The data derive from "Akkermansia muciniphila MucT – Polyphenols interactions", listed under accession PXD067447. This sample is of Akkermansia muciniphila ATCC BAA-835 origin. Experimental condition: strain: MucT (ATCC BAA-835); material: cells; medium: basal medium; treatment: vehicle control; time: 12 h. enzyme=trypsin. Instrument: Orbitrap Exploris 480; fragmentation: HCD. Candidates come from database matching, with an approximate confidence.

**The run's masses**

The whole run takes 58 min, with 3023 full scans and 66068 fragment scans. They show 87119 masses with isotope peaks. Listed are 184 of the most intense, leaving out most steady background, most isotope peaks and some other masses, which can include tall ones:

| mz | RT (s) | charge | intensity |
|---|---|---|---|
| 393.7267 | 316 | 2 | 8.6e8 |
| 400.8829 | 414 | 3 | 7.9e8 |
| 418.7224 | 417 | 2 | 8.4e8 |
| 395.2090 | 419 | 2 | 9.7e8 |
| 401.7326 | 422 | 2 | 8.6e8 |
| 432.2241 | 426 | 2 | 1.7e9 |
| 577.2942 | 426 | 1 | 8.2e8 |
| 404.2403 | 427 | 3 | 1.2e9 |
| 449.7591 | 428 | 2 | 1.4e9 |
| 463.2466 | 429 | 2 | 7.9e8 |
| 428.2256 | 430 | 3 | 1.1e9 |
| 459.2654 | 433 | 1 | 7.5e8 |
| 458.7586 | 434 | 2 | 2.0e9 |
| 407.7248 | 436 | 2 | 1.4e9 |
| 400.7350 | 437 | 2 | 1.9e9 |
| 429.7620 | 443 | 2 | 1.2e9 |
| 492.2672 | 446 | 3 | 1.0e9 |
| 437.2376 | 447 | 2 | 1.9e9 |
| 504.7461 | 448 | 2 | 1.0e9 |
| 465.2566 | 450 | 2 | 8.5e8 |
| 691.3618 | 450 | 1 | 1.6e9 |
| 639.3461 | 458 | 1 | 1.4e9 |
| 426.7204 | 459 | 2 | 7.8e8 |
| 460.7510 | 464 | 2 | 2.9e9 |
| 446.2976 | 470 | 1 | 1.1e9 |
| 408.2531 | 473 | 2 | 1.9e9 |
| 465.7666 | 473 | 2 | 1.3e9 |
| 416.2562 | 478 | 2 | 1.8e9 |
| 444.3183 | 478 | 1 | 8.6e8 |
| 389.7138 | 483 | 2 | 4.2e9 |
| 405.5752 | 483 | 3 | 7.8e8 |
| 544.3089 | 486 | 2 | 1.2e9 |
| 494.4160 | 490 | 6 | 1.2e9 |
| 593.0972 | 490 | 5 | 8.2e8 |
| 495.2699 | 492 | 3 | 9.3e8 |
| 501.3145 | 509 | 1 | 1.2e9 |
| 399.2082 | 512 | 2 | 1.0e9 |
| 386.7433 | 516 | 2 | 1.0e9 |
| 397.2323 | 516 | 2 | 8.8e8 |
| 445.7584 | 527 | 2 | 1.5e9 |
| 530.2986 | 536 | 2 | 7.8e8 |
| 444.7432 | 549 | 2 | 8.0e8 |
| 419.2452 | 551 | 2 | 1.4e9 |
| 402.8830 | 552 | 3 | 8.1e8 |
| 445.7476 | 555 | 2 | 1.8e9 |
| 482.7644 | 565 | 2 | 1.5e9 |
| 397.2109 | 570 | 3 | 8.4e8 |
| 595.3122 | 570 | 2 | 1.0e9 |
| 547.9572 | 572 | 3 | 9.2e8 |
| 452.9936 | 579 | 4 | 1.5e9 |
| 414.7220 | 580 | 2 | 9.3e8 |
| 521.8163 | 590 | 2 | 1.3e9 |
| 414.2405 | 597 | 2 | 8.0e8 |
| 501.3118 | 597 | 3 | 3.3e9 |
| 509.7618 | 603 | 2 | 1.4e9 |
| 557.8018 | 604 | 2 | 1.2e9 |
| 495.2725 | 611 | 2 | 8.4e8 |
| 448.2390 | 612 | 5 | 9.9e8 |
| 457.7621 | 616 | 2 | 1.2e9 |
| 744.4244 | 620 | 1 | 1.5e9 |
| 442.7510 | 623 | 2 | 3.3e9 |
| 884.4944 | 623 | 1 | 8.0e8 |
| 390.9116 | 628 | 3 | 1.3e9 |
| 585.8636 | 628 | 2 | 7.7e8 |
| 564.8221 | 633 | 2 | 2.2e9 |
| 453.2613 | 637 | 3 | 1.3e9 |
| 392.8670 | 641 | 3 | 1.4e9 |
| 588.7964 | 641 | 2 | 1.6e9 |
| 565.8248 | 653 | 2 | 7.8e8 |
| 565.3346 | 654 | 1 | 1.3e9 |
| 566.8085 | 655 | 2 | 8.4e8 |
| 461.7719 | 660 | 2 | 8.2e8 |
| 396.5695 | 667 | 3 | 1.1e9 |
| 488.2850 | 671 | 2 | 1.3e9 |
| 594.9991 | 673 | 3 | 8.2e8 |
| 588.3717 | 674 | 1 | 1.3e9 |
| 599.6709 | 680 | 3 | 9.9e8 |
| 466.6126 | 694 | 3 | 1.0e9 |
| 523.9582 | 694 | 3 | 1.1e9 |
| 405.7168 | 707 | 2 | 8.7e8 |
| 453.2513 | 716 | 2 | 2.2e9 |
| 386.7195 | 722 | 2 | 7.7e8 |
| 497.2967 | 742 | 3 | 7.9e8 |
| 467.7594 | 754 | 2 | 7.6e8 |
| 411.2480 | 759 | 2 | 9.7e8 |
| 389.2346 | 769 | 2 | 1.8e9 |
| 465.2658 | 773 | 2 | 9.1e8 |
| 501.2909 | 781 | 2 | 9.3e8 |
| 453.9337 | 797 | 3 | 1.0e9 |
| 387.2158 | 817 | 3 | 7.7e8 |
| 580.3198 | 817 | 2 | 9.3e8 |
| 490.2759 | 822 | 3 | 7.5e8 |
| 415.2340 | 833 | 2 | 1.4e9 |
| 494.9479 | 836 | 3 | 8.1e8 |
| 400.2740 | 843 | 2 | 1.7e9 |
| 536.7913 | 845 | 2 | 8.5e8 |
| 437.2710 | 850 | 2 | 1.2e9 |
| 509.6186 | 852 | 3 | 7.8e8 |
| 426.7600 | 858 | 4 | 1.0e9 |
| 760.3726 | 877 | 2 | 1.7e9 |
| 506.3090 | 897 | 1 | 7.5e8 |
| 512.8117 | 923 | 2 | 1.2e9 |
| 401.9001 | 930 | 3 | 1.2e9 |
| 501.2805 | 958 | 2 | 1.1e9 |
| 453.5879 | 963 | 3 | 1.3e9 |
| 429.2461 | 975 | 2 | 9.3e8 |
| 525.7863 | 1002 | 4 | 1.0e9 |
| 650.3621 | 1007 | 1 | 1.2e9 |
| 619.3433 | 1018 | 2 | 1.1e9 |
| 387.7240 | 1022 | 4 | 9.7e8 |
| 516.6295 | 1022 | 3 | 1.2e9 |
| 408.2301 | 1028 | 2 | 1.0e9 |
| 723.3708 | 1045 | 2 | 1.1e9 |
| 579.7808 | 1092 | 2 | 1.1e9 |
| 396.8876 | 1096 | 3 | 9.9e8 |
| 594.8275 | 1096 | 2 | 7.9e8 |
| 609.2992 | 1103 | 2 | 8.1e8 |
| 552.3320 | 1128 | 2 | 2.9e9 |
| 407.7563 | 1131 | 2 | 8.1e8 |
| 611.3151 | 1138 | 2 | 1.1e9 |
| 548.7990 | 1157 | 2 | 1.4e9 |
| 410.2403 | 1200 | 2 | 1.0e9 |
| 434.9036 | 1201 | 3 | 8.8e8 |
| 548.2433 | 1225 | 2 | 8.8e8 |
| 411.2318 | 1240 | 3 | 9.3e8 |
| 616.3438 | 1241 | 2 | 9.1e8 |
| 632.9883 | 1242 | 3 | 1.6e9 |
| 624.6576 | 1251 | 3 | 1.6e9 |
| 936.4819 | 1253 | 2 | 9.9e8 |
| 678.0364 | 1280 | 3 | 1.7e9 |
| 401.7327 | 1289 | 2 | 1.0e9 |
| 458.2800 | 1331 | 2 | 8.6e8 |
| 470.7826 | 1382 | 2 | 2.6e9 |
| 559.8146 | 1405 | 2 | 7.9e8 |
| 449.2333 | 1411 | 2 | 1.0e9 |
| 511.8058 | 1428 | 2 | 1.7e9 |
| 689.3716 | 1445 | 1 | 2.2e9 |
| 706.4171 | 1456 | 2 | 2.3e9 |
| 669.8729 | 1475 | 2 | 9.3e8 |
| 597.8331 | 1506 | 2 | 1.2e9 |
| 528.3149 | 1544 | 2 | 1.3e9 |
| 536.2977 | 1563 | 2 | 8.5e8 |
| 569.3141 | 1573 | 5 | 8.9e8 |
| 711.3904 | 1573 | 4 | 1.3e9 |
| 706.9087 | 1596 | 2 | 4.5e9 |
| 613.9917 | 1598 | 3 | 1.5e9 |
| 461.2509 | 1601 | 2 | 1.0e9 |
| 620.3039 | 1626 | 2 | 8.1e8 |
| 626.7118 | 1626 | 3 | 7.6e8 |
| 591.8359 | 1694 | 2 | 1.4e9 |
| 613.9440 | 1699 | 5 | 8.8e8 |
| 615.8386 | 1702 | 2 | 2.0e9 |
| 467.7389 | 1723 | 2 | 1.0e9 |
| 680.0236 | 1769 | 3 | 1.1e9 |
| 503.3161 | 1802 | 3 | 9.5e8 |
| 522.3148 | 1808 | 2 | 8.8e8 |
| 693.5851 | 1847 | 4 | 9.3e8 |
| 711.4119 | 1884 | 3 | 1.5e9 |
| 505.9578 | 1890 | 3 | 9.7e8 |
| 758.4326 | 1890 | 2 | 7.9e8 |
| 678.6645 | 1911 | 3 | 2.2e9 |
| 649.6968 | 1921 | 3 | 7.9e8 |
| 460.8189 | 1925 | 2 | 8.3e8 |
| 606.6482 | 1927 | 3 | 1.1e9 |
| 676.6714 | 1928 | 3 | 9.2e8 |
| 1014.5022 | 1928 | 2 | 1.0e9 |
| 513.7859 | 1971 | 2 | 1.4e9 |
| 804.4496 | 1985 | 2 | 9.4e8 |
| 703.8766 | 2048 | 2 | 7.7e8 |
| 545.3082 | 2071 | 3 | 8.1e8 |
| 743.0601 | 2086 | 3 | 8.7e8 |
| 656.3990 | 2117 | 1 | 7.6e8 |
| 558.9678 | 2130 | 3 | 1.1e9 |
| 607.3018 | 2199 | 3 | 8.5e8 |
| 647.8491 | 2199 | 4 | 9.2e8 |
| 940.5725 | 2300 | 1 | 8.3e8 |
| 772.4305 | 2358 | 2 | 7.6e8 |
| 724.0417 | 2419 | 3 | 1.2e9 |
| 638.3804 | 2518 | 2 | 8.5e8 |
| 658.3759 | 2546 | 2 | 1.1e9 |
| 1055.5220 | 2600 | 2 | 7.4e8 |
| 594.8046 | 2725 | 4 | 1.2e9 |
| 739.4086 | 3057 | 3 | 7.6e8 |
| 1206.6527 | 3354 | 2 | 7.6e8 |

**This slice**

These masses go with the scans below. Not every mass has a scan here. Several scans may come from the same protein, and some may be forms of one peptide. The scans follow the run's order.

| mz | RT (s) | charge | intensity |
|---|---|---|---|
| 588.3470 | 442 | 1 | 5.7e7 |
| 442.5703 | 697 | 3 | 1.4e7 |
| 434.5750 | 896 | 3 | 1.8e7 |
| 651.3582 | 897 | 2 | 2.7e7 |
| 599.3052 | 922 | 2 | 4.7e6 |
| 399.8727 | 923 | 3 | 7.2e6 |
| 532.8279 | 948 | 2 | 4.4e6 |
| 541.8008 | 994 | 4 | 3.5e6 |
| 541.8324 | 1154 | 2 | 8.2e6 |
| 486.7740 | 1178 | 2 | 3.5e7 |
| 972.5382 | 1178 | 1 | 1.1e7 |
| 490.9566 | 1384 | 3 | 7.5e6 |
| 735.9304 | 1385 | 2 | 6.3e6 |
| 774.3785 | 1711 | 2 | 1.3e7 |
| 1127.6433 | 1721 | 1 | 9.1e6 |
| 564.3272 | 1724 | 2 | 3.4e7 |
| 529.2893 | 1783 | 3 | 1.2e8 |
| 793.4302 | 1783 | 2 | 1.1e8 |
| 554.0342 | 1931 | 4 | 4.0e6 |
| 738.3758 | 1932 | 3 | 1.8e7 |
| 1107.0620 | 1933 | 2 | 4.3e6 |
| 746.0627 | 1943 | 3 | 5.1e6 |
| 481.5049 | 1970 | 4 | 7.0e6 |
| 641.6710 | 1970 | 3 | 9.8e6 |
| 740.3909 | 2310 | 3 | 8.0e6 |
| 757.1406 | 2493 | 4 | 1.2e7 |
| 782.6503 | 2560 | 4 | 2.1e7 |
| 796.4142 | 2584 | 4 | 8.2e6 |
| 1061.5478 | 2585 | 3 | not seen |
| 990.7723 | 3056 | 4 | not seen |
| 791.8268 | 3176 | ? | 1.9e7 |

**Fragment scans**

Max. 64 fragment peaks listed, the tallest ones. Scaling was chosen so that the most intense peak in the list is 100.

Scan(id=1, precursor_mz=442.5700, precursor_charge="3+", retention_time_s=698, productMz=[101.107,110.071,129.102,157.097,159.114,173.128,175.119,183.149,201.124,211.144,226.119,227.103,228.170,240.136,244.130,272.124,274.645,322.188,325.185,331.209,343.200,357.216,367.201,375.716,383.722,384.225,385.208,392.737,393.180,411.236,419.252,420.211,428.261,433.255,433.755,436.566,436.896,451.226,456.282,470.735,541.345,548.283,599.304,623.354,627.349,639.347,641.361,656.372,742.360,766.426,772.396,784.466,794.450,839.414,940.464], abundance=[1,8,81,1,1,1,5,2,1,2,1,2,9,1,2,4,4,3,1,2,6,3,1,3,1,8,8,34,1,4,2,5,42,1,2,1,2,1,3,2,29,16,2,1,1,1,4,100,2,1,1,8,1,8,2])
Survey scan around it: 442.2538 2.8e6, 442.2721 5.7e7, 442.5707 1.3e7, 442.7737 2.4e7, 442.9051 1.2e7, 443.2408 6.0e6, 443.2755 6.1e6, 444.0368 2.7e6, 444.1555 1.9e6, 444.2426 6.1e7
Peptide call: KGSITPGHPEFR
Match confidence: 0.99
Protein: Transketolase (Amuc_0530, B2UNZ8)
Fragment annotation: a1 at 101.11, imm(H) at 110.07, y1 at 175.12, y3(2+) at 226.12, y4(2+) at 274.65, y2 at 322.19, y7(2+) at 420.21, prec-H2O(3+) at 436.57, prec-NH3(3+) at 436.90, y3 at 451.23, y8(2+) at 470.74, y4 at 548.28, y11(2+) at 599.30, b7-H2O at 623.35, b7 at 641.36, y6 at 742.36, y7 at 839.41, y8 at 940.46

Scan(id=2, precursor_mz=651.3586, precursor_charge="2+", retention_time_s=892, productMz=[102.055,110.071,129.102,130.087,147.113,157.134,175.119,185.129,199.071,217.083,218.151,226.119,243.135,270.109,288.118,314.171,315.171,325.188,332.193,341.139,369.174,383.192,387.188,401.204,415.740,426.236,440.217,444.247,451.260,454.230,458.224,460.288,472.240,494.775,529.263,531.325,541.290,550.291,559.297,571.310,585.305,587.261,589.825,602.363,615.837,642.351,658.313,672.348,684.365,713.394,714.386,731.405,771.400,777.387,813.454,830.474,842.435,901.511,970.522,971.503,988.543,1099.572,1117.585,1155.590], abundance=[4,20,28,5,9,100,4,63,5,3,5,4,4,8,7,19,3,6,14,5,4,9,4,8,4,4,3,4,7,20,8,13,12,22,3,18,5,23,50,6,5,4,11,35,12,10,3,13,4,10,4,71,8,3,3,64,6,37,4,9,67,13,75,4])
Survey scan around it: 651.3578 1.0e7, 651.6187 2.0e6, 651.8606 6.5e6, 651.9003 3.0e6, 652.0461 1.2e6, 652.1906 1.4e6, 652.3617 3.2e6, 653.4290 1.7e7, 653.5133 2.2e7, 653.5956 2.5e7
Peptide call: AIESAVEAAKNAK
Match confidence: 0.99
Protein: Transketolase (Amuc_0530, B2UNZ8)
Fragment annotation: imm(E) at 102.06, y1-H2O at 129.10, y1-NH3 at 130.09, y1 at 147.11, a2 at 157.13, b2 at 185.13, internal ES-H2O at 199.07, internal ES at 217.08, y2 at 218.15, internal IE at 243.14, internal ESA-H2O at 270.11, internal ESA at 288.12, b3 at 314.17, y3 at 332.19, b4-H2O at 383.19, internal ESAV at 387.19, b4 at 401.20, y8(2+) at 415.74, a5 at 444.25, y9(2+) at 451.26, b5-H2O at 454.23, y4 at 460.29, b5 at 472.24, y10(2+) at 494.78, y5 at 531.33, y11-H2O(2+) at 550.29, y11(2+) at 559.30, b6 at 571.31, y6 at 602.36, y12(2+) at 615.84, prec-H2O(2+) at 642.35, y7-H2O at 713.39, y7-NH3 at 714.39, y7 at 731.41, y8-NH3 at 813.45, y8 at 830.47, y9 at 901.51, b10 at 970.52, y10 at 988.54, y11-H2O at 1099.57, y11 at 1117.59

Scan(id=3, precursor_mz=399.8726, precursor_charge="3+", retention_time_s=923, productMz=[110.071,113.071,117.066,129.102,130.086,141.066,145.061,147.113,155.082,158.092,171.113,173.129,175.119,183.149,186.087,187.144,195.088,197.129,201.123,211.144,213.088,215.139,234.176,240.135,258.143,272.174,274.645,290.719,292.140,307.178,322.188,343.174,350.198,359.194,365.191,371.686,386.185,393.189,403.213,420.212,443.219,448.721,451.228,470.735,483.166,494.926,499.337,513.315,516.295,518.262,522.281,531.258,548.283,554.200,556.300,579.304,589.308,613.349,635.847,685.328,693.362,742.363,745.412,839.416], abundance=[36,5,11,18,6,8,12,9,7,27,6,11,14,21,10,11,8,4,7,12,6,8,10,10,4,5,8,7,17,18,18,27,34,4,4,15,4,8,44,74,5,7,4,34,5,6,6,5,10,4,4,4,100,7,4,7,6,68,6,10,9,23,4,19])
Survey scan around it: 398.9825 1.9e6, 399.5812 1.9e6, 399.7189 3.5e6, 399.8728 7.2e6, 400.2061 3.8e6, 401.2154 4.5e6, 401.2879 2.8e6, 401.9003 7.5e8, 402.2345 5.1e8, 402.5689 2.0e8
Compared with scan 1, the neutral mass is about 128.09 Da lighter. Recurring here: that scan's y2, y3, y4, y4(2+), y6, y7, y7(2+) and y8(2+).
Peptide call: GSITPGHPEFR
Match confidence: 0.99
Protein: Transketolase (Amuc_0530, B2UNZ8)
Fragment annotation: imm(H) at 110.07, a2 at 117.07, b2 at 145.06, internal PG at 155.08, y1-NH3 at 158.09, internal SI-CO at 173.13, y1 at 175.12, internal IT-CO at 187.14, internal GH at 195.09, internal IT-H2O at 197.13, internal SI at 201.12, internal IT at 215.14, b3-H2O at 240.14, b3 at 258.14, y4(2+) at 274.65, internal PGH at 292.14, y2 at 322.19, y5(2+) at 343.17, b4 at 359.19, b8-H2O(2+) at 365.19, y6(2+) at 371.69, internal TPGH at 393.19, y7(2+) at 420.21, y3 at 451.23, y8(2+) at 470.74, y4-NH3 at 531.26, y4 at 548.28, y6 at 742.36, y7 at 839.42

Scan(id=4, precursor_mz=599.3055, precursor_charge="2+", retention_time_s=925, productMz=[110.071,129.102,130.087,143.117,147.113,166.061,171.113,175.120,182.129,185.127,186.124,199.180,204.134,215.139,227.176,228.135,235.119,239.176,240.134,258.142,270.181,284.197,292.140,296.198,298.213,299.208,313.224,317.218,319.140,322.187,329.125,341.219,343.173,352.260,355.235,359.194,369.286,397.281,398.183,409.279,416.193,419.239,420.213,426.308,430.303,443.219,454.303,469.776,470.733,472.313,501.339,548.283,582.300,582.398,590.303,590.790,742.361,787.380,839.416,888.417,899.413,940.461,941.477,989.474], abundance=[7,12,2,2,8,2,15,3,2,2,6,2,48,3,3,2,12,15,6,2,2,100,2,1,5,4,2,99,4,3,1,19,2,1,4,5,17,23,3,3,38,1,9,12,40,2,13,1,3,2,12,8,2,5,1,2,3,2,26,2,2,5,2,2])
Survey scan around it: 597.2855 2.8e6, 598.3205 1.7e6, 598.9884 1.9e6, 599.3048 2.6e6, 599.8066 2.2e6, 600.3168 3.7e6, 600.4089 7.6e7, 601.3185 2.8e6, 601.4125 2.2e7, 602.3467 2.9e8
The same neutral mass as scan 3, at another charge and at about the same time. Recurring here: that scan's y1, y2, y4, y5(2+), y6, y7, y7(2+) and y8(2+).
Peptide call: GSITPGHPEFR
Match confidence: 0.90
Protein: Transketolase (Amuc_0530, B2UNZ8)
Fragment annotation: imm(H) at 110.07, y1 at 175.12, b3-H2O at 240.13, b3 at 258.14, y2 at 322.19, y5(2+) at 343.17, b4 at 359.19, y7(2+) at 420.21, y8(2+) at 470.73, y4 at 548.28, prec-H2O(2+) at 590.30, prec-NH3(2+) at 590.79, y6 at 742.36, y7 at 839.42, y8 at 940.46

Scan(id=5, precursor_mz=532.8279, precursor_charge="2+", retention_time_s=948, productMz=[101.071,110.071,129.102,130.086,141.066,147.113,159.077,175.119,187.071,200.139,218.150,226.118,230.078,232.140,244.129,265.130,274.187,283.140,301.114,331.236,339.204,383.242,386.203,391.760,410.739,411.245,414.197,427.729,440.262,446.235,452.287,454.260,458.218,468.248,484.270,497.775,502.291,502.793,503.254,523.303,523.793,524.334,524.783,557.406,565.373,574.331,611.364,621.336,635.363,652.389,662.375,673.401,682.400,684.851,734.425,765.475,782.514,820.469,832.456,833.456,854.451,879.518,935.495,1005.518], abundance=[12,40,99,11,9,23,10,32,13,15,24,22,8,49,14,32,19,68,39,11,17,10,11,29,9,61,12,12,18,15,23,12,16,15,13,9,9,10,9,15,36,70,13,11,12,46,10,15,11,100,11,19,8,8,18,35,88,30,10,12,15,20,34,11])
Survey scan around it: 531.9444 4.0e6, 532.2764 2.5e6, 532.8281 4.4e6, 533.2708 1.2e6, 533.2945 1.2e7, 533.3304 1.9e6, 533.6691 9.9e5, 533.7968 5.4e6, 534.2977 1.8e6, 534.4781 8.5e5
Peptide call: N(-17.03)GKPQLIIAK
Match confidence: 0.70
Other possibilities: anything else (confidence 0.30)
Protein: Transketolase (Amuc_0530, B2UNZ8), if the peptide is right
Fragment annotation: imm(Q) at 101.07, y1-H2O at 129.10, y1-NH3 at 130.09, y1 at 147.11, y2-H2O at 200.14, y2 at 218.15, b3-H2O at 265.13, b3 at 283.14, y3 at 331.24, internal PQL at 339.20, y7(2+) at 391.76, internal PQLI at 452.29, y5 at 557.41, internal PQLII at 565.37, b6 at 621.34, b7 at 734.43, y7 at 782.51

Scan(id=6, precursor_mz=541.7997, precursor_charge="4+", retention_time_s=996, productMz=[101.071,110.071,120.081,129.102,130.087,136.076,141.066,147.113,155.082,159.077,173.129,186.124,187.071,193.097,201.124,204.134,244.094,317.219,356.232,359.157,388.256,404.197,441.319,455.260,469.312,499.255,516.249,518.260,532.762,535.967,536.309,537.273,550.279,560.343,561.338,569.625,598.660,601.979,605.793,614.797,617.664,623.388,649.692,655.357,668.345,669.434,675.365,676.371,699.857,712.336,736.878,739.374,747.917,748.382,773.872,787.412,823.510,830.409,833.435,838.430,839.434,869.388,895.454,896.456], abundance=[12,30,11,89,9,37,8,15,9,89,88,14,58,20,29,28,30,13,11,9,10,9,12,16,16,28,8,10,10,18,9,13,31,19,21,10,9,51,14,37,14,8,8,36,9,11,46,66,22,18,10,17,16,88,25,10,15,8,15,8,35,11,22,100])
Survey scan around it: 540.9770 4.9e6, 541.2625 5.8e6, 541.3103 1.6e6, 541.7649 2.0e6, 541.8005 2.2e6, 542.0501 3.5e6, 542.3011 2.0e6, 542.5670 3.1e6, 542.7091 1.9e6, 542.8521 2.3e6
Peptide call: TVIGKGIPGIEGTTKGHGEGGAK
Match confidence: 0.99
Protein: Transketolase (Amuc_0530, B2UNZ8)
Fragment annotation: imm(H) at 110.07, y1-H2O at 129.10, y1-NH3 at 130.09, y1 at 147.11, a2 at 173.13, b2 at 201.12, internal IGKG at 356.23, y16(3+) at 499.26, y6 at 518.26, y12(2+) at 550.28, y19(3+) at 598.66, y13-H2O(2+) at 605.79, y13(2+) at 614.80, y20(3+) at 617.66, b21(3+) at 649.69, y21(3+) at 655.36, b7 at 669.43, y15(2+) at 699.86, y8 at 712.34, y16-H2O(2+) at 739.37, y16(2+) at 748.38, b9 at 823.51, y18(2+) at 833.44
Probably co-isolated: DAGYDTAAIGK/2 at m/z 541.26, with b2 at 187.07, y2 at 204.13, b3 at 244.09, y3 at 317.22, y4 at 388.26, y6 at 560.34, y7 at 675.37, y8 at 838.43, y9 at 895.45

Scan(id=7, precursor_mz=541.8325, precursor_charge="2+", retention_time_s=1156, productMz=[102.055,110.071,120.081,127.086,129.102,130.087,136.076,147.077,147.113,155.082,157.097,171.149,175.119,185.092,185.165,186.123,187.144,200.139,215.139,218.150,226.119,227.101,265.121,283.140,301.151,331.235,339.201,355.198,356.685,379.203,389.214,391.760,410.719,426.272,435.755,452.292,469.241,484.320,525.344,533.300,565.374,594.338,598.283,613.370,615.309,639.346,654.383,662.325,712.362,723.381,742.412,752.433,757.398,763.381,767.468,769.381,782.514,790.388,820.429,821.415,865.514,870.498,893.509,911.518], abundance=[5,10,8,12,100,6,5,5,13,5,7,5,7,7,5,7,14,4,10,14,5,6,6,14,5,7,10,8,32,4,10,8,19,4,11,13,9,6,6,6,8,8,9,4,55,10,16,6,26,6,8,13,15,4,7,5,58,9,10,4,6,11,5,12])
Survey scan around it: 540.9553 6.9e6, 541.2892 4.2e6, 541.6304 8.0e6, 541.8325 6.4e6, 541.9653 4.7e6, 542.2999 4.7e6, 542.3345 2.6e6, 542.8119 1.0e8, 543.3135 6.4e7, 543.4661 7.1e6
Peptide call: N(+0.98)GKPQLIIAK
Match confidence: 0.99
Protein: Transketolase (Amuc_0530, B2UNZ8)
Fragment annotation: y1-H2O at 129.10, y1-NH3 at 130.09, y1 at 147.11, y2-H2O at 200.14, y2 at 218.15, b3-H2O at 283.14, b3 at 301.15, y3 at 331.24, internal PQL at 339.20, y7(2+) at 391.76, y9(2+) at 484.32, internal PQLII at 565.37, b6 at 639.35, b7 at 752.43, y7 at 782.51, b8 at 865.51

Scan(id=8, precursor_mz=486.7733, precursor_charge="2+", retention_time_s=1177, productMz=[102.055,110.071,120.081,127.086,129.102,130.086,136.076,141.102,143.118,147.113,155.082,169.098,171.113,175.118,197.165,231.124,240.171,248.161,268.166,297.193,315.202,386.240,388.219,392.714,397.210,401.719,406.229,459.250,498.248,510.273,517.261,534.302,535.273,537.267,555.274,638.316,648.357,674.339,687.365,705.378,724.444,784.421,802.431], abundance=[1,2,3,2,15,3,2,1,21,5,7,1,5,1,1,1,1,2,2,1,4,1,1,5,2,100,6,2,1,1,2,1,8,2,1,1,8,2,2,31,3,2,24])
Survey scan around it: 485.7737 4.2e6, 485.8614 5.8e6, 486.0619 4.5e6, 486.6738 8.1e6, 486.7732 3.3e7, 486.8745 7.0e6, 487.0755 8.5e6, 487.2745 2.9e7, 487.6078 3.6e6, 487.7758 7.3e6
Peptide call: GIPGIEGTTK
Match confidence: 0.99
Protein: Transketolase (Amuc_0530, B2UNZ8)
Fragment annotation: imm(E) at 102.06, internal PG-CO at 127.09, y1-H2O at 129.10, y1-NH3 at 130.09, a2 at 143.12, y1 at 147.11, internal PG at 155.08, b2 at 171.11, a3 at 240.17, y2 at 248.16, b3 at 268.17, y4-H2O at 388.22, y8-H2O(2+) at 392.71, internal PGIE at 397.21, y8(2+) at 401.72, y4 at 406.23, y5-H2O at 517.26, y5 at 535.27, internal PGIEGT at 555.27, y6 at 648.36, y7-H2O at 687.37, y7 at 705.38, y8-H2O at 784.42, y8 at 802.43

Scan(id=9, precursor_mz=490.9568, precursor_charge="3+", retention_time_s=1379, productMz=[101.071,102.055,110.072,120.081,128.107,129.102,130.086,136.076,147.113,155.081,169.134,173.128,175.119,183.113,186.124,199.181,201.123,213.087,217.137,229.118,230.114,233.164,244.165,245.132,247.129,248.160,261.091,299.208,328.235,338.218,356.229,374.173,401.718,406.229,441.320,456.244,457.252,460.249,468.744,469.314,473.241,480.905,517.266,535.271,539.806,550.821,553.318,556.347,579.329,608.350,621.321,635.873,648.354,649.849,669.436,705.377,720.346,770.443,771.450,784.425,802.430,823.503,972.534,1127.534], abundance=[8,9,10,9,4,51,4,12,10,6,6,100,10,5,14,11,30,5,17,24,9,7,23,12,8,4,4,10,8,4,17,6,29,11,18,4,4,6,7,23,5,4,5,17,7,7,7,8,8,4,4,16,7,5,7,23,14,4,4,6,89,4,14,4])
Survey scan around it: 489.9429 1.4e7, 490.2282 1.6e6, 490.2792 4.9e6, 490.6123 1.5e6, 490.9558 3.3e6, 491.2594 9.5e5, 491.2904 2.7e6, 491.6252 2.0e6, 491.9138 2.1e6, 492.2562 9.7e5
Relative to scan 8, this peptide measures about 498.32 Da heavier. The peaks in common include scan 8's y1, y2, y4, y5, y6, y7, y8 and y8(2+). Shifted by that mass: scan 8's b2 to 669.44 (b7 here).
Peptide call: TVIGKGIPGIEGTTK
Match confidence: 0.99
Protein: Transketolase (Amuc_0530, B2UNZ8)
Fragment annotation: imm(E) at 102.06, y1-H2O at 129.10, y1-NH3 at 130.09, y1 at 147.11, internal PG at 155.08, a2 at 173.13, b2-H2O at 183.11, internal GK at 186.12, b2 at 201.12, y2 at 248.16, internal IGK at 299.21, internal IGKG at 356.23, y8(2+) at 401.72, y4 at 406.23, y5-H2O at 517.27, y5 at 535.27, y11(2+) at 550.82, b12-NH3(2+) at 553.32, b6 at 556.35, y12(2+) at 579.33, y13(2+) at 635.87, y6 at 648.35, b7 at 669.44, y7 at 705.38, y8-H2O at 784.43, y8 at 802.43, b9 at 823.50, y10 at 972.53

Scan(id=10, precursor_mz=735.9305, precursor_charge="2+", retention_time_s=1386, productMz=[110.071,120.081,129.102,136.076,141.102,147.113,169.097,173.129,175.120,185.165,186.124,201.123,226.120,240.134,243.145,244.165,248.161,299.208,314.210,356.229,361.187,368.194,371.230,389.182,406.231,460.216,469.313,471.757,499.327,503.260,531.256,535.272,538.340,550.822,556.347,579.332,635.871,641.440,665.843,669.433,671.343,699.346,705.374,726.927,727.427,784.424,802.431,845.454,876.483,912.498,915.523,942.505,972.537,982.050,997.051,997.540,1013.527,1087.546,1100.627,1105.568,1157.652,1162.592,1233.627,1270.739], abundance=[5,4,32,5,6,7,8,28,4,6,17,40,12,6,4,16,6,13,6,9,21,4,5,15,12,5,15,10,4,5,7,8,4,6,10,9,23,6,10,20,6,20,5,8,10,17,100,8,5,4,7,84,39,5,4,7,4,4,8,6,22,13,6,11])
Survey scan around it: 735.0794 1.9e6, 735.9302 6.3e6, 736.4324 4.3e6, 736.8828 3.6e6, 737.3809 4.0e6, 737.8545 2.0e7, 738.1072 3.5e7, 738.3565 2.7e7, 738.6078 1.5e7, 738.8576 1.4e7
Same neutral mass as scan 9, in a different charge state and at about the same time. Shared peaks include that scan's y4, y5, y7, y8, y10, y11(2+), y12(2+) and y13(2+).
Peptide call: TVIGKGIPGIEGTTK
Match confidence: 0.99
Protein: Transketolase (Amuc_0530, B2UNZ8)
Fragment annotation: y1-H2O at 129.10, y1 at 147.11, a2 at 173.13, internal GK at 186.12, b2 at 201.12, internal GKG at 243.15, y2 at 248.16, internal IGK at 299.21, b3 at 314.21, internal IGKG at 356.23, b4 at 371.23, y4 at 406.23, b5 at 499.33, y5 at 535.27, b6-H2O at 538.34, y11(2+) at 550.82, b6 at 556.35, y12(2+) at 579.33, y13(2+) at 635.87, a7 at 641.44, b7 at 669.43, y7 at 705.37, prec-H2O(2+) at 726.93, prec-NH3(2+) at 727.43, y8-H2O at 784.42, y8 at 802.43, y9 at 915.52, y10 at 972.54, y11 at 1100.63, y12 at 1157.65, y13 at 1270.74
Probably co-isolated: AAPAGYPPNYGGIPK/2 at m/z 736.88, with b3 at 240.13, y2 at 244.17, b5 at 368.19, b6 at 531.26, y8 at 845.45, y9 at 942.51, y10 at 1105.57, y11 at 1162.59, y12 at 1233.63

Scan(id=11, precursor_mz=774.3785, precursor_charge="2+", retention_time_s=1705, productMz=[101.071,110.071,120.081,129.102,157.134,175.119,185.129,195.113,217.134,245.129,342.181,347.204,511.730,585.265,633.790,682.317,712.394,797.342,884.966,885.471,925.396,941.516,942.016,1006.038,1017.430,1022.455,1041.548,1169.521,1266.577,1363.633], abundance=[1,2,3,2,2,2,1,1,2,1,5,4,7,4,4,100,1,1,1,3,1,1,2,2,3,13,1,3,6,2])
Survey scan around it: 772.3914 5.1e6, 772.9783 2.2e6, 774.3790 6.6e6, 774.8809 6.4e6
Peptide call: AIPPFPQDYGDATR
Match confidence: 0.99
Protein: Transketolase (Amuc_0530, B2UNZ8)
Fragment annotation: imm(Q) at 101.07, imm(F) at 120.08, a2 at 157.13, y1 at 175.12, b2 at 185.13, internal PP at 195.11, internal PF-CO at 217.13, internal PF at 245.13, internal PPF at 342.18, y3 at 347.20, y9(2+) at 511.73, y10(2+) at 585.27, y11(2+) at 633.79, y6 at 682.32, y7 at 797.34, y8 at 925.40, y9 at 1022.46, y10 at 1169.52, y11 at 1266.58, y12 at 1363.63

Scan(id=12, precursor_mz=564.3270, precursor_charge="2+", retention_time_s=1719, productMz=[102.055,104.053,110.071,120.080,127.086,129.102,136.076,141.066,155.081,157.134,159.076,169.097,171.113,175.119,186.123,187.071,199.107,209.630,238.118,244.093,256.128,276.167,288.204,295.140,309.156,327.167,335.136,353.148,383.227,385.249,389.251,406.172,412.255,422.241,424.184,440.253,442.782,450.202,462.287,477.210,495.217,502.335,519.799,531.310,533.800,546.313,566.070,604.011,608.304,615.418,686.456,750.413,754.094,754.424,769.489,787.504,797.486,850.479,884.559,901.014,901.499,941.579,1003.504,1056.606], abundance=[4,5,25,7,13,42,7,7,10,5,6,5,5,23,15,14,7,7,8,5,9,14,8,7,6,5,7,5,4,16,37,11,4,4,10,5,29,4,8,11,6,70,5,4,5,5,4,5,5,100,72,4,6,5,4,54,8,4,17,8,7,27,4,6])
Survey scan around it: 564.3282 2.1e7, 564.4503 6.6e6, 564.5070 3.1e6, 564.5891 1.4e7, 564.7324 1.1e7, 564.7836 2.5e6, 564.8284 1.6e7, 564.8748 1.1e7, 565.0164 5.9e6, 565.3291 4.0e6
Peptide call: ADGPTALILTR
Match confidence: 0.99
Protein: Transketolase (Amuc_0530, B2UNZ8)
Fragment annotation: internal GP-CO at 127.09, internal GP at 155.08, a2 at 159.08, internal PT-CO at 171.11, y1 at 175.12, b2 at 187.07, internal PT at 199.11, internal GPT-H2O at 238.12, b3 at 244.09, internal GPT at 256.13, y2 at 276.17, internal GPTA at 327.17, internal PTAL at 383.23, y7-H2O(2+) at 385.25, y3 at 389.25, b5-H2O at 424.18, y8(2+) at 442.78, y9-H2O(2+) at 462.29, b6-H2O at 495.22, y4 at 502.34, y10-H2O(2+) at 519.80, b7-H2O at 608.30, y5 at 615.42, y6 at 686.46, y7-H2O at 769.49, y7 at 787.50, y8 at 884.56, y9 at 941.58, y10 at 1056.61

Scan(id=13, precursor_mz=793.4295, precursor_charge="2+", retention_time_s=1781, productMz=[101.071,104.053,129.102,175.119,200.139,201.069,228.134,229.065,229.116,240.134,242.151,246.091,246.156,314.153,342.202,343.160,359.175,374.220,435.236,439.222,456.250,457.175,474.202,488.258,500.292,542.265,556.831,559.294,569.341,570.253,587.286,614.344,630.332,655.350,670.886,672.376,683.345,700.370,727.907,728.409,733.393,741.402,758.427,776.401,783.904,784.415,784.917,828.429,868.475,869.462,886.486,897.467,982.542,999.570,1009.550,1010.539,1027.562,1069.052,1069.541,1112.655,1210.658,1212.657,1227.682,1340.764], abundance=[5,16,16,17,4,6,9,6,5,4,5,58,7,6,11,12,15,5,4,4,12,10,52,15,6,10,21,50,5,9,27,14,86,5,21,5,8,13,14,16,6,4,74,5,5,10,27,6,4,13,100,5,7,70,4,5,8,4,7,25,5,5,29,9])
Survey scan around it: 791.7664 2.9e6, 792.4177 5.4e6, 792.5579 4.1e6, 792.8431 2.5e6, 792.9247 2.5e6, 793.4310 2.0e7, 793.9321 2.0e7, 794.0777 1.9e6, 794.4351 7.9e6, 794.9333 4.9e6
Peptide call: MNLDLLQKAANQAR
Match confidence: 0.99
Protein: Transketolase (Amuc_0530, B2UNZ8)
Fragment annotation: imm(Q) at 101.07, imm(M) at 104.05, y1 at 175.12, internal KA at 200.14, internal NL at 228.13, b2-NH3 at 229.07, internal LQ at 242.15, b2 at 246.09, y2 at 246.16, internal LDL at 342.20, internal NLD at 343.16, b3 at 359.18, y8-NH3(2+) at 435.24, b4-NH3 at 457.18, b4 at 474.20, y4 at 488.26, y9(2+) at 500.29, y5-NH3 at 542.27, y10(2+) at 556.83, y5 at 559.29, b5 at 587.29, y11(2+) at 614.34, y6 at 630.33, y12(2+) at 670.89, a6 at 672.38, b6-NH3 at 683.35, b6 at 700.37, y13(2+) at 727.91, y13(2+) 13C at 728.41, y7-NH3 at 741.40, y7 at 758.43, prec-NH3(2+) at 784.92, b7 at 828.43, y8-NH3 at 869.46, y8 at 886.49, y9-NH3 at 982.54, y9 at 999.57, b9-H2O at 1009.55, b9-NH3 at 1010.54, b9 at 1027.56, y10 at 1112.66, y11-NH3 at 1210.66, y11 at 1227.68, y12 at 1340.76

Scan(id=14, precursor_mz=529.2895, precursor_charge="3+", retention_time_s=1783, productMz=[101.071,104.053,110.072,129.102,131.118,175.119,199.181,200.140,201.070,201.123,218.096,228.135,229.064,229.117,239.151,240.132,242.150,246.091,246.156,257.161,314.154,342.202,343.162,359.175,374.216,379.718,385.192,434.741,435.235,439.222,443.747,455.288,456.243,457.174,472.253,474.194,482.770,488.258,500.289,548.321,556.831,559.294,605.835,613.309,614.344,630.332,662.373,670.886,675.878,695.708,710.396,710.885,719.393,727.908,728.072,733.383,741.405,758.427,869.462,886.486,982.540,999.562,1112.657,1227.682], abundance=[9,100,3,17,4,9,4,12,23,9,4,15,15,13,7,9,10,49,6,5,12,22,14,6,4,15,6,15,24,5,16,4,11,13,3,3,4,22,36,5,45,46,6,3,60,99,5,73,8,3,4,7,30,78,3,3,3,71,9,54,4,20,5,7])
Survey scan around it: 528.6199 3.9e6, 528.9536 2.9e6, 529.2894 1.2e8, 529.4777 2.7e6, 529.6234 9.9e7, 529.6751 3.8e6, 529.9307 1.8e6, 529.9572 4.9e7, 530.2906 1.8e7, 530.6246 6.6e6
Same neutral mass as scan 13, in a different charge state and at about the same time. The peaks in common include scan 13's y9, y9(2+), y10, y10(2+), y11, y11(2+), y12(2+) and y13(2+).
Peptide call: MNLDLLQKAANQAR
Match confidence: 0.99
Protein: Transketolase (Amuc_0530, B2UNZ8)
Fragment annotation: imm(Q) at 101.07, imm(M) at 104.05, y1 at 175.12, internal KA at 200.14, internal LD-CO at 201.12, a2 at 218.10, internal NL at 228.14, b2-NH3 at 229.06, internal LD at 229.12, internal LQ at 242.15, b2 at 246.09, y2 at 246.16, internal QK at 257.16, internal LDL at 342.20, internal NLD at 343.16, b3 at 359.18, y3 at 374.22, y7(2+) at 379.72, y8-NH3(2+) at 435.24, y8(2+) at 443.75, internal LDLL at 455.29, internal NLDL at 456.24, b4-NH3 at 457.17, y4 at 488.26, y9(2+) at 500.29, y10-NH3(2+) at 548.32, y10(2+) at 556.83, y5 at 559.29, y11-NH3(2+) at 605.84, y6-NH3 at 613.31, y11(2+) at 614.34, y6 at 630.33, y12-NH3(2+) at 662.37, y12(2+) at 670.89, y13-NH3(2+) at 719.39, y13(2+) at 727.91, y7-NH3 at 741.41, y7 at 758.43, y8-NH3 at 869.46, y8 at 886.49, y9-NH3 at 982.54, y9 at 999.56, y10 at 1112.66, y11 at 1227.68

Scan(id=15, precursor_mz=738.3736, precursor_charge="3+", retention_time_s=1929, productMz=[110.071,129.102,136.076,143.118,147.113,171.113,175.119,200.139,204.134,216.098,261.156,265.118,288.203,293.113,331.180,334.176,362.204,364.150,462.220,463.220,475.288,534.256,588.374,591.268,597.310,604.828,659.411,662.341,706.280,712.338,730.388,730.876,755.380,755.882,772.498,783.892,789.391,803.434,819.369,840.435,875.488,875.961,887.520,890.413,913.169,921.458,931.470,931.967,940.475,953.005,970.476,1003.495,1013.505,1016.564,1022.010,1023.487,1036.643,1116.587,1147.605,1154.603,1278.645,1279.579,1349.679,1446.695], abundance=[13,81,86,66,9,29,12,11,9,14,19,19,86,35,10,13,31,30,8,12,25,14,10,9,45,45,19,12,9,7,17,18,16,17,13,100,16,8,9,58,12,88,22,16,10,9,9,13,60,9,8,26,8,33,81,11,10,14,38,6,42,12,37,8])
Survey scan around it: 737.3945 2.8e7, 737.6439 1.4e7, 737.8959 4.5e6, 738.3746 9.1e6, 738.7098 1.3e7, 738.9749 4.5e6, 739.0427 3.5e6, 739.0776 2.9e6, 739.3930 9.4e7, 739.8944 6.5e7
Peptide call: AVYEALGWDVRQIDGHDIR
Match confidence: 0.99
Protein: Transketolase (Amuc_0530, B2UNZ8)
Fragment annotation: imm(H) at 110.07, imm(Y) at 136.08, a2 at 143.12, b2 at 171.11, y1 at 175.12, internal YE-CO at 265.12, y2 at 288.20, internal YE at 293.11, b3 at 334.18, internal YEA at 364.15, b4 at 463.22, b5 at 534.26, y5 at 597.31, y10(2+) at 604.83, y11(2+) at 662.34, y6 at 712.34, y12(2+) at 755.38, y12(2+) 13C at 755.88, y13(2+) at 783.89, y14(2+) at 840.44, y15(2+) at 875.96, y16-H2O(2+) at 931.47, y16-NH3(2+) at 931.97, y16(2+) at 940.48, y17(2+) at 1022.01

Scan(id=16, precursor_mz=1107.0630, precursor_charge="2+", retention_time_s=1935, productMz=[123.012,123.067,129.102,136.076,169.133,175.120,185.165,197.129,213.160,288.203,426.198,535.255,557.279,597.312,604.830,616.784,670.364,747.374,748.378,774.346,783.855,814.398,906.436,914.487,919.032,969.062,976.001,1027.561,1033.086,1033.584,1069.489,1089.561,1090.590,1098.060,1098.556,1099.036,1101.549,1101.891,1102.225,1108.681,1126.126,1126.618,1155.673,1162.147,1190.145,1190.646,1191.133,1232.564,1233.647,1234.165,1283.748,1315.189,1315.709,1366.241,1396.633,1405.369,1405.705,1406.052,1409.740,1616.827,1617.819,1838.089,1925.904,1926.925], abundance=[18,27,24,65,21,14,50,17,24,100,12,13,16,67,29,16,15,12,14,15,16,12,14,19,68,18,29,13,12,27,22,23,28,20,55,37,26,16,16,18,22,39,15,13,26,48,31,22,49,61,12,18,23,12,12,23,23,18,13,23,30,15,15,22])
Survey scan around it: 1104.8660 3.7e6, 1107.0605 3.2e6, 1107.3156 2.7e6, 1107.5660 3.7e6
Same neutral mass as scan 15, at another charge and at about the same time. Shared peaks include that scan's y1, y2, y5 and y10(2+).
Peptide call: AVYEALGWDVRQIDGHDIR
Match confidence: 0.60
Other possibilities: anything else (confidence 0.40)
Protein: Transketolase (Amuc_0530, B2UNZ8), if the peptide is right
Fragment annotation: imm(Y) at 136.08, y1 at 175.12, y2 at 288.20, y5 at 597.31, y10(2+) at 604.83, prec-H2O(2+) at 1098.06, prec-NH3(2+) at 1098.56, y10-H2O at 1190.65, b17 at 1925.90

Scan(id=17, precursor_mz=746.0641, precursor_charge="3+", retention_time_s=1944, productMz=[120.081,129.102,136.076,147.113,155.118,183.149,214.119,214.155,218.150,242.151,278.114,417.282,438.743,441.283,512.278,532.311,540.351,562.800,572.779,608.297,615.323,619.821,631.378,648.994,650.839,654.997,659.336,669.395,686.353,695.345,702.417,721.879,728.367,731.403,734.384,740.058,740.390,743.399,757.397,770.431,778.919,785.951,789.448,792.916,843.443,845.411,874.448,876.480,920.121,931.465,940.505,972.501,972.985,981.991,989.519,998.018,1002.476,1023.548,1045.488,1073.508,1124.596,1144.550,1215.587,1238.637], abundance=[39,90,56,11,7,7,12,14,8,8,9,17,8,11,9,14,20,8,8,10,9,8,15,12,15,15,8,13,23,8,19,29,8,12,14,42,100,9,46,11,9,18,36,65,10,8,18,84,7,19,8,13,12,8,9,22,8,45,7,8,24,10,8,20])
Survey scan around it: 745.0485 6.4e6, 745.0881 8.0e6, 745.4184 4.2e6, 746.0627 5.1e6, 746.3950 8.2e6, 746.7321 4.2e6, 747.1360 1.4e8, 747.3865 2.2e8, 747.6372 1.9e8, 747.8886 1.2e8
Compared with scan 2, this peptide measures about 934.47 Da heavier. The peaks in common include that scan's y1, y2 and y7.
Peptide call: QIDGHDIRAIESAVEAAKNAK
Match confidence: 0.90
Protein: Transketolase (Amuc_0530, B2UNZ8)
Fragment annotation: y1-H2O at 129.10, y1 at 147.11, a2 at 214.16, y2 at 218.15, b2 at 242.15, b12-H2O(2+) at 659.34, b13-NH3(2+) at 695.35, y7 at 731.40, prec-H2O(3+) at 740.06, prec-NH3(3+) at 740.39, y15(2+) at 785.95, y18(2+) at 940.51, y19(2+) at 998.02

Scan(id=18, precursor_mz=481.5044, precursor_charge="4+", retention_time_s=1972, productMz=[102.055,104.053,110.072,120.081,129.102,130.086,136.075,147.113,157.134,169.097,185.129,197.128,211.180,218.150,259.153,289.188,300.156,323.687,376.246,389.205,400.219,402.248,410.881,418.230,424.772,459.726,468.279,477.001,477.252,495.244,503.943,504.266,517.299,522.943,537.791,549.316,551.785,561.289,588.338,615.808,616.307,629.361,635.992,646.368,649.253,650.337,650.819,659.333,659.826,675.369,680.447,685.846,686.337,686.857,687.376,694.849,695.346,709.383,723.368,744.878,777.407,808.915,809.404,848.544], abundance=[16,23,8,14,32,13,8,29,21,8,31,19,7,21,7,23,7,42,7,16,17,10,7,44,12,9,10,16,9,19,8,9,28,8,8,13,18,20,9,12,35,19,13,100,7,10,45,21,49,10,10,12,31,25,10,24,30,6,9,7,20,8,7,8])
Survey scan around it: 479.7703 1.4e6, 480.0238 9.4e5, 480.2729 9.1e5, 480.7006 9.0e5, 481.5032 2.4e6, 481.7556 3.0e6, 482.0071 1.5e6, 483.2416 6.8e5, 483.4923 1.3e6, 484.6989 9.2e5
Relative to scan 17, the neutral mass is about 313.18 Da lighter. Shared peaks include that scan's y1 and y2. Shifted by that mass, divided by the ion's charge: that scan's y7 to 418.23 (y4 here), y15(2+) to 629.36 (y12(2+) here).
Peptide call: QIDGHDIRAIESAVEAAK
Match confidence: 0.99
Protein: Transketolase (Amuc_0530, B2UNZ8)
Fragment annotation: imm(E) at 102.06, imm(H) at 110.07, y1-H2O at 129.10, y1-NH3 at 130.09, y1 at 147.11, y2 at 218.15, y5(2+) at 259.15, y3 at 289.19, internal AVE at 300.16, y4-H2O at 400.22, y4 at 418.23, b8-NH3(2+) at 459.73, prec-H2O(4+) at 477.00, prec-NH3(4+) at 477.25, b9-NH3(2+) at 495.24, y14(3+) at 503.94, y5 at 517.30, y15(3+) at 522.94, b10-NH3(2+) at 551.79, y16(3+) at 561.29, y6 at 588.34, b11-NH3(2+) at 616.31, y12(2+) at 629.36, b6-NH3 at 649.25, b12-H2O(2+) at 659.33, b12-NH3(2+) at 659.83, y7 at 675.37, b13-H2O(2+) at 694.85, b13-NH3(2+) at 695.35, b14-NH3(2+) at 744.88, b15-NH3(2+) at 809.40
Probably co-isolated: ALMPFGGLR/2 at m/z 481.27, with b2 at 185.13, y4 at 402.25, y5 at 549.32, y6 at 646.37, y7 at 777.41

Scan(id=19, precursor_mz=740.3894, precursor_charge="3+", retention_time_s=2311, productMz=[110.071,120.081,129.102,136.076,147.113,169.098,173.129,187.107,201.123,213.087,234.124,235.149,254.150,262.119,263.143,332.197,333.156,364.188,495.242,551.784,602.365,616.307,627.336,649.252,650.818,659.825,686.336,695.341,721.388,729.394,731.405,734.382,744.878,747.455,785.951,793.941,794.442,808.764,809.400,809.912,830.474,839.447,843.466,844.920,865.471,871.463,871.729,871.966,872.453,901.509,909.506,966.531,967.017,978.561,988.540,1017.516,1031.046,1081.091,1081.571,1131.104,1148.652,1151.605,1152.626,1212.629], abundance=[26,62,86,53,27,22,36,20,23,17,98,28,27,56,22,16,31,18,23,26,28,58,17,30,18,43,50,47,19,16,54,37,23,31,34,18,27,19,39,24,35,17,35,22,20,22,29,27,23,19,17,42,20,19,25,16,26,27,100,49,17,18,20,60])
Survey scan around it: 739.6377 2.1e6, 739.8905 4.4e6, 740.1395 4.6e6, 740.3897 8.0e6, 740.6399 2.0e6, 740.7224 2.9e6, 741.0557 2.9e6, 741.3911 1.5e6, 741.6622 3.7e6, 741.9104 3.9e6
Against scan 17, the neutral mass is about 17.02 Da lighter. Recurring here: that scan's y1, y7 and y15(2+).
Peptide call: (-17.03)-QIDGHDIRAIESAVEAAKNAK
Match confidence: 0.99
Protein: Transketolase (Amuc_0530, B2UNZ8)
Fragment annotation: imm(H) at 110.07, y1-H2O at 129.10, y1 at 147.11, y2-NH3 at 201.12, y3 at 332.20, b9(2+) at 495.24, b10(2+) at 551.78, y6 at 602.37, b11(2+) at 616.31, y18(3+) at 627.34, b6 at 649.25, b12-H2O(2+) at 650.82, b12(2+) at 659.83, b13-H2O(2+) at 686.34, b13(2+) at 695.34, y14(2+) at 729.39, y7 at 731.41, prec-H2O(3+) at 734.38, b14(2+) at 744.88, y15(2+) at 785.95, b15(2+) at 809.40, y8 at 830.47, y16(2+) at 843.47, b16(2+) at 844.92, y9 at 901.51, y10 at 988.54

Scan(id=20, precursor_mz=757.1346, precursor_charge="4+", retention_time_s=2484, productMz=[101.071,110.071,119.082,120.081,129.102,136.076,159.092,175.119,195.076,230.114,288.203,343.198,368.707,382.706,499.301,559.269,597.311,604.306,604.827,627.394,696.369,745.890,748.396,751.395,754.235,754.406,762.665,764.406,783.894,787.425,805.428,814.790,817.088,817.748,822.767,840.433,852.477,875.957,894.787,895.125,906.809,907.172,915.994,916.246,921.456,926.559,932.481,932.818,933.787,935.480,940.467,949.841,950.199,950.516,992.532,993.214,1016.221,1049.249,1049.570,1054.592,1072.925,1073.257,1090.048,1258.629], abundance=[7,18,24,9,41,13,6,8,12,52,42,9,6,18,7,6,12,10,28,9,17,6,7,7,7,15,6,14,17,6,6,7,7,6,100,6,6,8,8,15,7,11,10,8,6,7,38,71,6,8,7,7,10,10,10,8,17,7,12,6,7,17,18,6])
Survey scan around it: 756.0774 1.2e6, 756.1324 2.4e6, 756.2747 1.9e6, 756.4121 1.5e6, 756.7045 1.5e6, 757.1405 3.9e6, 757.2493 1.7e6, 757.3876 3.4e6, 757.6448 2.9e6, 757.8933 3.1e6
Peptide call: TQLTDPRAVYEALGWDVRQIDGHDIR as its M+1 isotope
Match confidence: 0.20
Other possibilities: TQLTDPR(+0.98)AVYEALGWDVRQIDGHDIR (confidence 0.15); anything else (confidence 0.65)
Deamidation and a 13C precursor both add about 1 Da.
Protein: Transketolase (Amuc_0530, B2UNZ8), if the peptide is right
Fragment annotation for the leading candidate: imm(Q) at 101.07, imm(H) at 110.07, imm(Y) at 136.08, imm(W) at 159.09, y1 at 175.12, b2 at 230.11, y2 at 288.20, b3 at 343.20, b5 at 559.27, y5 at 597.31, y10(2+) at 604.83, y13(2+) at 783.89, y21(3+) at 822.77, y14(2+) at 840.43, y15(2+) at 875.96, y23(3+) at 894.79, y23(3+) 13C at 895.13, y24(3+) at 932.48, y24(3+) 13C at 932.82, y8-H2O at 935.48, y16(2+) at 940.47

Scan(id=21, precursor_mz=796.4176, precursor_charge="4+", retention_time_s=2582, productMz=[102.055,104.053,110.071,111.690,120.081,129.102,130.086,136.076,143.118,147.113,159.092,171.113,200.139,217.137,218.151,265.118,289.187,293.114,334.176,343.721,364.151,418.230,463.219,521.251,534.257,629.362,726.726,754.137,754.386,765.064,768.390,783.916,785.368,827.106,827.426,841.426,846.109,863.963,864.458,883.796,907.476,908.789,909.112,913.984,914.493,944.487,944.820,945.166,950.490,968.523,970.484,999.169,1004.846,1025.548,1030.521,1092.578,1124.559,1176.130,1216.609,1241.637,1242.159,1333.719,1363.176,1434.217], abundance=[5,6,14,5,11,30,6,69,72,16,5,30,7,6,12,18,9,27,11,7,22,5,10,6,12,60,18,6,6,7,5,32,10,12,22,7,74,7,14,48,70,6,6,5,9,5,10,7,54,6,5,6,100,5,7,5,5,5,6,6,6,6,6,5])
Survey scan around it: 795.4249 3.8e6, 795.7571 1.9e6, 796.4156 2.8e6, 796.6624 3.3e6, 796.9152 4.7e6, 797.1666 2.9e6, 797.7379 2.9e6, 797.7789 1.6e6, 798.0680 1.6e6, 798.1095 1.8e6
Compared with scan 15, this peptide measures about 969.54 Da heavier. Recurring here: that scan's b2, b3, b4 and b5.
Peptide call: AVYEALGWDVRQIDGHDIRAIESAVEAAK
Match confidence: 0.90
Protein: Transketolase (Amuc_0530, B2UNZ8)
Fragment annotation: imm(E) at 102.06, imm(H) at 110.07, y1-H2O at 129.10, y1-NH3 at 130.09, imm(Y) at 136.08, a2 at 143.12, y1 at 147.11, imm(W) at 159.09, b2 at 171.11, y2-H2O at 200.14, y2 at 218.15, internal YE-CO at 265.12, y3 at 289.19, internal YE at 293.11, b3 at 334.18, internal YEA at 364.15, y4 at 418.23, b4 at 463.22, b5 at 534.26, y12(2+) at 629.36, y20(3+) at 726.73, y21(3+) at 765.06, y15(2+) at 783.92, y16(2+) at 841.43, y23(3+) at 846.11, y24(3+) at 883.80, y25(3+) at 907.48, y26(3+) at 950.49, y27(3+) at 1004.85, b20-H2O(2+) at 1124.56

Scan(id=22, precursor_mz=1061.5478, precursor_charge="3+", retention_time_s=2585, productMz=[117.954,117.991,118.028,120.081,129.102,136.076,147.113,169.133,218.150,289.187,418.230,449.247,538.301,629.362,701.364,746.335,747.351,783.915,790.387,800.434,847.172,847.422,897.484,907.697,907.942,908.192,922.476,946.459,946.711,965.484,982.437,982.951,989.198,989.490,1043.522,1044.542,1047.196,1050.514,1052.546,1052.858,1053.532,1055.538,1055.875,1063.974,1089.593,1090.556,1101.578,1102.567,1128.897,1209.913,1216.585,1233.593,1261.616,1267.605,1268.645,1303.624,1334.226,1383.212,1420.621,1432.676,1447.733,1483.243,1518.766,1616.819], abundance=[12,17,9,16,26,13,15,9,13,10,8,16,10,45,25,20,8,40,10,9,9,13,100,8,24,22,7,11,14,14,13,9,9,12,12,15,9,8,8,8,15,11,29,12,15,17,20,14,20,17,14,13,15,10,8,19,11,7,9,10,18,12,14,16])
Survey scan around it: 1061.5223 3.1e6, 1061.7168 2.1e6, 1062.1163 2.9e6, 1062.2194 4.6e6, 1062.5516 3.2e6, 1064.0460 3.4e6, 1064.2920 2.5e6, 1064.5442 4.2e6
The same neutral mass as scan 21, at another charge and at about the same time. Shared peaks include scan 21's y1, y2, y3, y4, y12(2+) and y15(2+).
Peptide call: AVYEALGWDVRQIDGHDIRAIESAVEAAK
Match confidence: 0.90
Protein: Transketolase (Amuc_0530, B2UNZ8)
Fragment annotation: y1-H2O at 129.10, imm(Y) at 136.08, y1 at 147.11, y2 at 218.15, y3 at 289.19, y4 at 418.23, y12(2+) at 629.36, y15(2+) at 783.92, prec-H2O(3+) at 1055.54, prec-NH3(3+) at 1055.88, y20(2+) at 1089.59, y23(2+) at 1268.65, b25(2+) at 1383.21, b26(2+) at 1447.73, b27(2+) at 1483.24, b28(2+) at 1518.77, b14 at 1616.82

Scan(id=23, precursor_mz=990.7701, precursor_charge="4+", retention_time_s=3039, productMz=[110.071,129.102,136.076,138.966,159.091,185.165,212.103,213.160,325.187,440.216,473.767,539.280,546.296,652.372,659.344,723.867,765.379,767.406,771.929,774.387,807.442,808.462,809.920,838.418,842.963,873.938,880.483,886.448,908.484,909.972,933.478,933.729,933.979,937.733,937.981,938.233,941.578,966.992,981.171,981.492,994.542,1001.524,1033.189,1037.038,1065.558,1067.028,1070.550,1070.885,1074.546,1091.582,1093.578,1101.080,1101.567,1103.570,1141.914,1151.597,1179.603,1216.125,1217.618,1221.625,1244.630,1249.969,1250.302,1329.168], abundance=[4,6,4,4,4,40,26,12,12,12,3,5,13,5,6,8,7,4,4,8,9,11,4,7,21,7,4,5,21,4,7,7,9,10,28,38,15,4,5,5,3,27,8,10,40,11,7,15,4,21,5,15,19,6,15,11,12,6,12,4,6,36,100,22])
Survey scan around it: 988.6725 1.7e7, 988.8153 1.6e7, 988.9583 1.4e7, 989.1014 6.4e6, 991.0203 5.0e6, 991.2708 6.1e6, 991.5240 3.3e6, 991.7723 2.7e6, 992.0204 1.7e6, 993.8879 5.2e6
Peptide call: VIPNLDVIRPADPEETAGAWMAAMQRADGPTALILTR
Match confidence: 0.99
Protein: Transketolase (Amuc_0530, B2UNZ8)
Fragment annotation: imm(W) at 159.09, a2 at 185.17, internal PN at 212.10, b2 at 213.16, internal IPN at 325.19, internal PNLD at 440.22, internal PNLDV at 539.28, b6 at 652.37, y14(2+) at 771.93, y15(2+) at 807.44, y16(2+) at 842.96, y25(3+) at 886.45, y17(2+) at 908.48, y35(4+) at 937.73, y35(4+) 13C at 937.98, y35(4+) 13C2 at 938.23, y9 at 941.58, y18(2+) at 1001.52, y19(2+) at 1037.04, y20(2+) at 1065.56, y30(3+) at 1070.55, y30(3+) 13C at 1070.89, y21(2+) at 1101.08, y31(3+) at 1103.57, y32(3+) at 1141.91, y22(2+) at 1151.60, y33(3+) at 1179.60, y23(2+) at 1216.13, y34(3+) at 1217.62, y35(3+) at 1249.97, y35(3+) 13C at 1250.30, y25(2+) at 1329.17

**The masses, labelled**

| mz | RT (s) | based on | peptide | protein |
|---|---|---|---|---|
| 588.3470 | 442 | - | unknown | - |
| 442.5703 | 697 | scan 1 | KGSITPGHPEFR | Transketolase (B2UNZ8) |
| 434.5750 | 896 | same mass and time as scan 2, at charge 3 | AIESAVEAAKNAK | Transketolase (B2UNZ8) |
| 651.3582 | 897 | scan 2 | AIESAVEAAKNAK | Transketolase (B2UNZ8) |
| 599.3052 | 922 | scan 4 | GSITPGHPEFR | Transketolase (B2UNZ8) |
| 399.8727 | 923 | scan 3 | GSITPGHPEFR | Transketolase (B2UNZ8) |
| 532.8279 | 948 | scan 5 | N(-17.03)GKPQLIIAK (uncertain) | Transketolase (B2UNZ8), if the peptide is right |
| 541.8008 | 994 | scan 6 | TVIGKGIPGIEGTTKGHGEGGAK | Transketolase (B2UNZ8) |
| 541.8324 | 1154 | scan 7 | N(+0.98)GKPQLIIAK | Transketolase (B2UNZ8) |
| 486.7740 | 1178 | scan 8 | GIPGIEGTTK | Transketolase (B2UNZ8) |
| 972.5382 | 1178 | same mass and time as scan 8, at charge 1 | GIPGIEGTTK | Transketolase (B2UNZ8) |
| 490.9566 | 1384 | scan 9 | TVIGKGIPGIEGTTK | Transketolase (B2UNZ8) |
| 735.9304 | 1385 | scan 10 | TVIGKGIPGIEGTTK | Transketolase (B2UNZ8) |
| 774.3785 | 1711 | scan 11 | AIPPFPQDYGDATR | Transketolase (B2UNZ8) |
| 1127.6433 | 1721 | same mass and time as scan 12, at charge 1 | ADGPTALILTR | Transketolase (B2UNZ8) |
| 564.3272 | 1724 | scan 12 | ADGPTALILTR | Transketolase (B2UNZ8) |
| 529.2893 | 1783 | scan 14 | MNLDLLQKAANQAR | Transketolase (B2UNZ8) |
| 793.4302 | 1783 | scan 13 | MNLDLLQKAANQAR | Transketolase (B2UNZ8) |
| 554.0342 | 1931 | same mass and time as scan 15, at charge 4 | AVYEALGWDVRQIDGHDIR | Transketolase (B2UNZ8) |
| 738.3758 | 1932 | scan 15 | AVYEALGWDVRQIDGHDIR | Transketolase (B2UNZ8) |
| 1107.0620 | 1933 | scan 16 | AVYEALGWDVRQIDGHDIR (uncertain) | Transketolase (B2UNZ8), if the peptide is right |
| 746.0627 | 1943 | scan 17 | QIDGHDIRAIESAVEAAKNAK | Transketolase (B2UNZ8) |
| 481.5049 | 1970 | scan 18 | QIDGHDIRAIESAVEAAK | Transketolase (B2UNZ8) |
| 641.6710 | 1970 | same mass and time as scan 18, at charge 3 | QIDGHDIRAIESAVEAAK | Transketolase (B2UNZ8) |
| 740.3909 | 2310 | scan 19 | (-17.03)-QIDGHDIRAIESAVEAAKNAK | Transketolase (B2UNZ8) |
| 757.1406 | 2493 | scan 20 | TQLTDPRAVYEALGWDVRQIDGHDIR as its M+1 isotope (only a guess) | Transketolase (B2UNZ8), if the peptide is right |
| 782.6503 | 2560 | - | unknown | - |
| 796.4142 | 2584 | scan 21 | AVYEALGWDVRQIDGHDIRAIESAVEAAK | Transketolase (B2UNZ8) |
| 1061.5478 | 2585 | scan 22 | AVYEALGWDVRQIDGHDIRAIESAVEAAK | Transketolase (B2UNZ8) |
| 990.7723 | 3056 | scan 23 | VIPNLDVIRPADPEETAGAWMAAMQRADGPTALILTR | Transketolase (B2UNZ8) |
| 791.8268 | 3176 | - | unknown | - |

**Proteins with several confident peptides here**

- Scans 1, 2, 3, 4, 6, 7, 8, 9, 10, 11, 12, 13, 14, 15, 17, 18, 19, 21, 22 and 23: 15 peptides of Transketolase (Amuc_0530, B2UNZ8). These scans cover residues 11-24, 105-116, 215-279, 357-370 and 497-533 of its 677 residues. Scans 5, 16 and 20 may belong here too.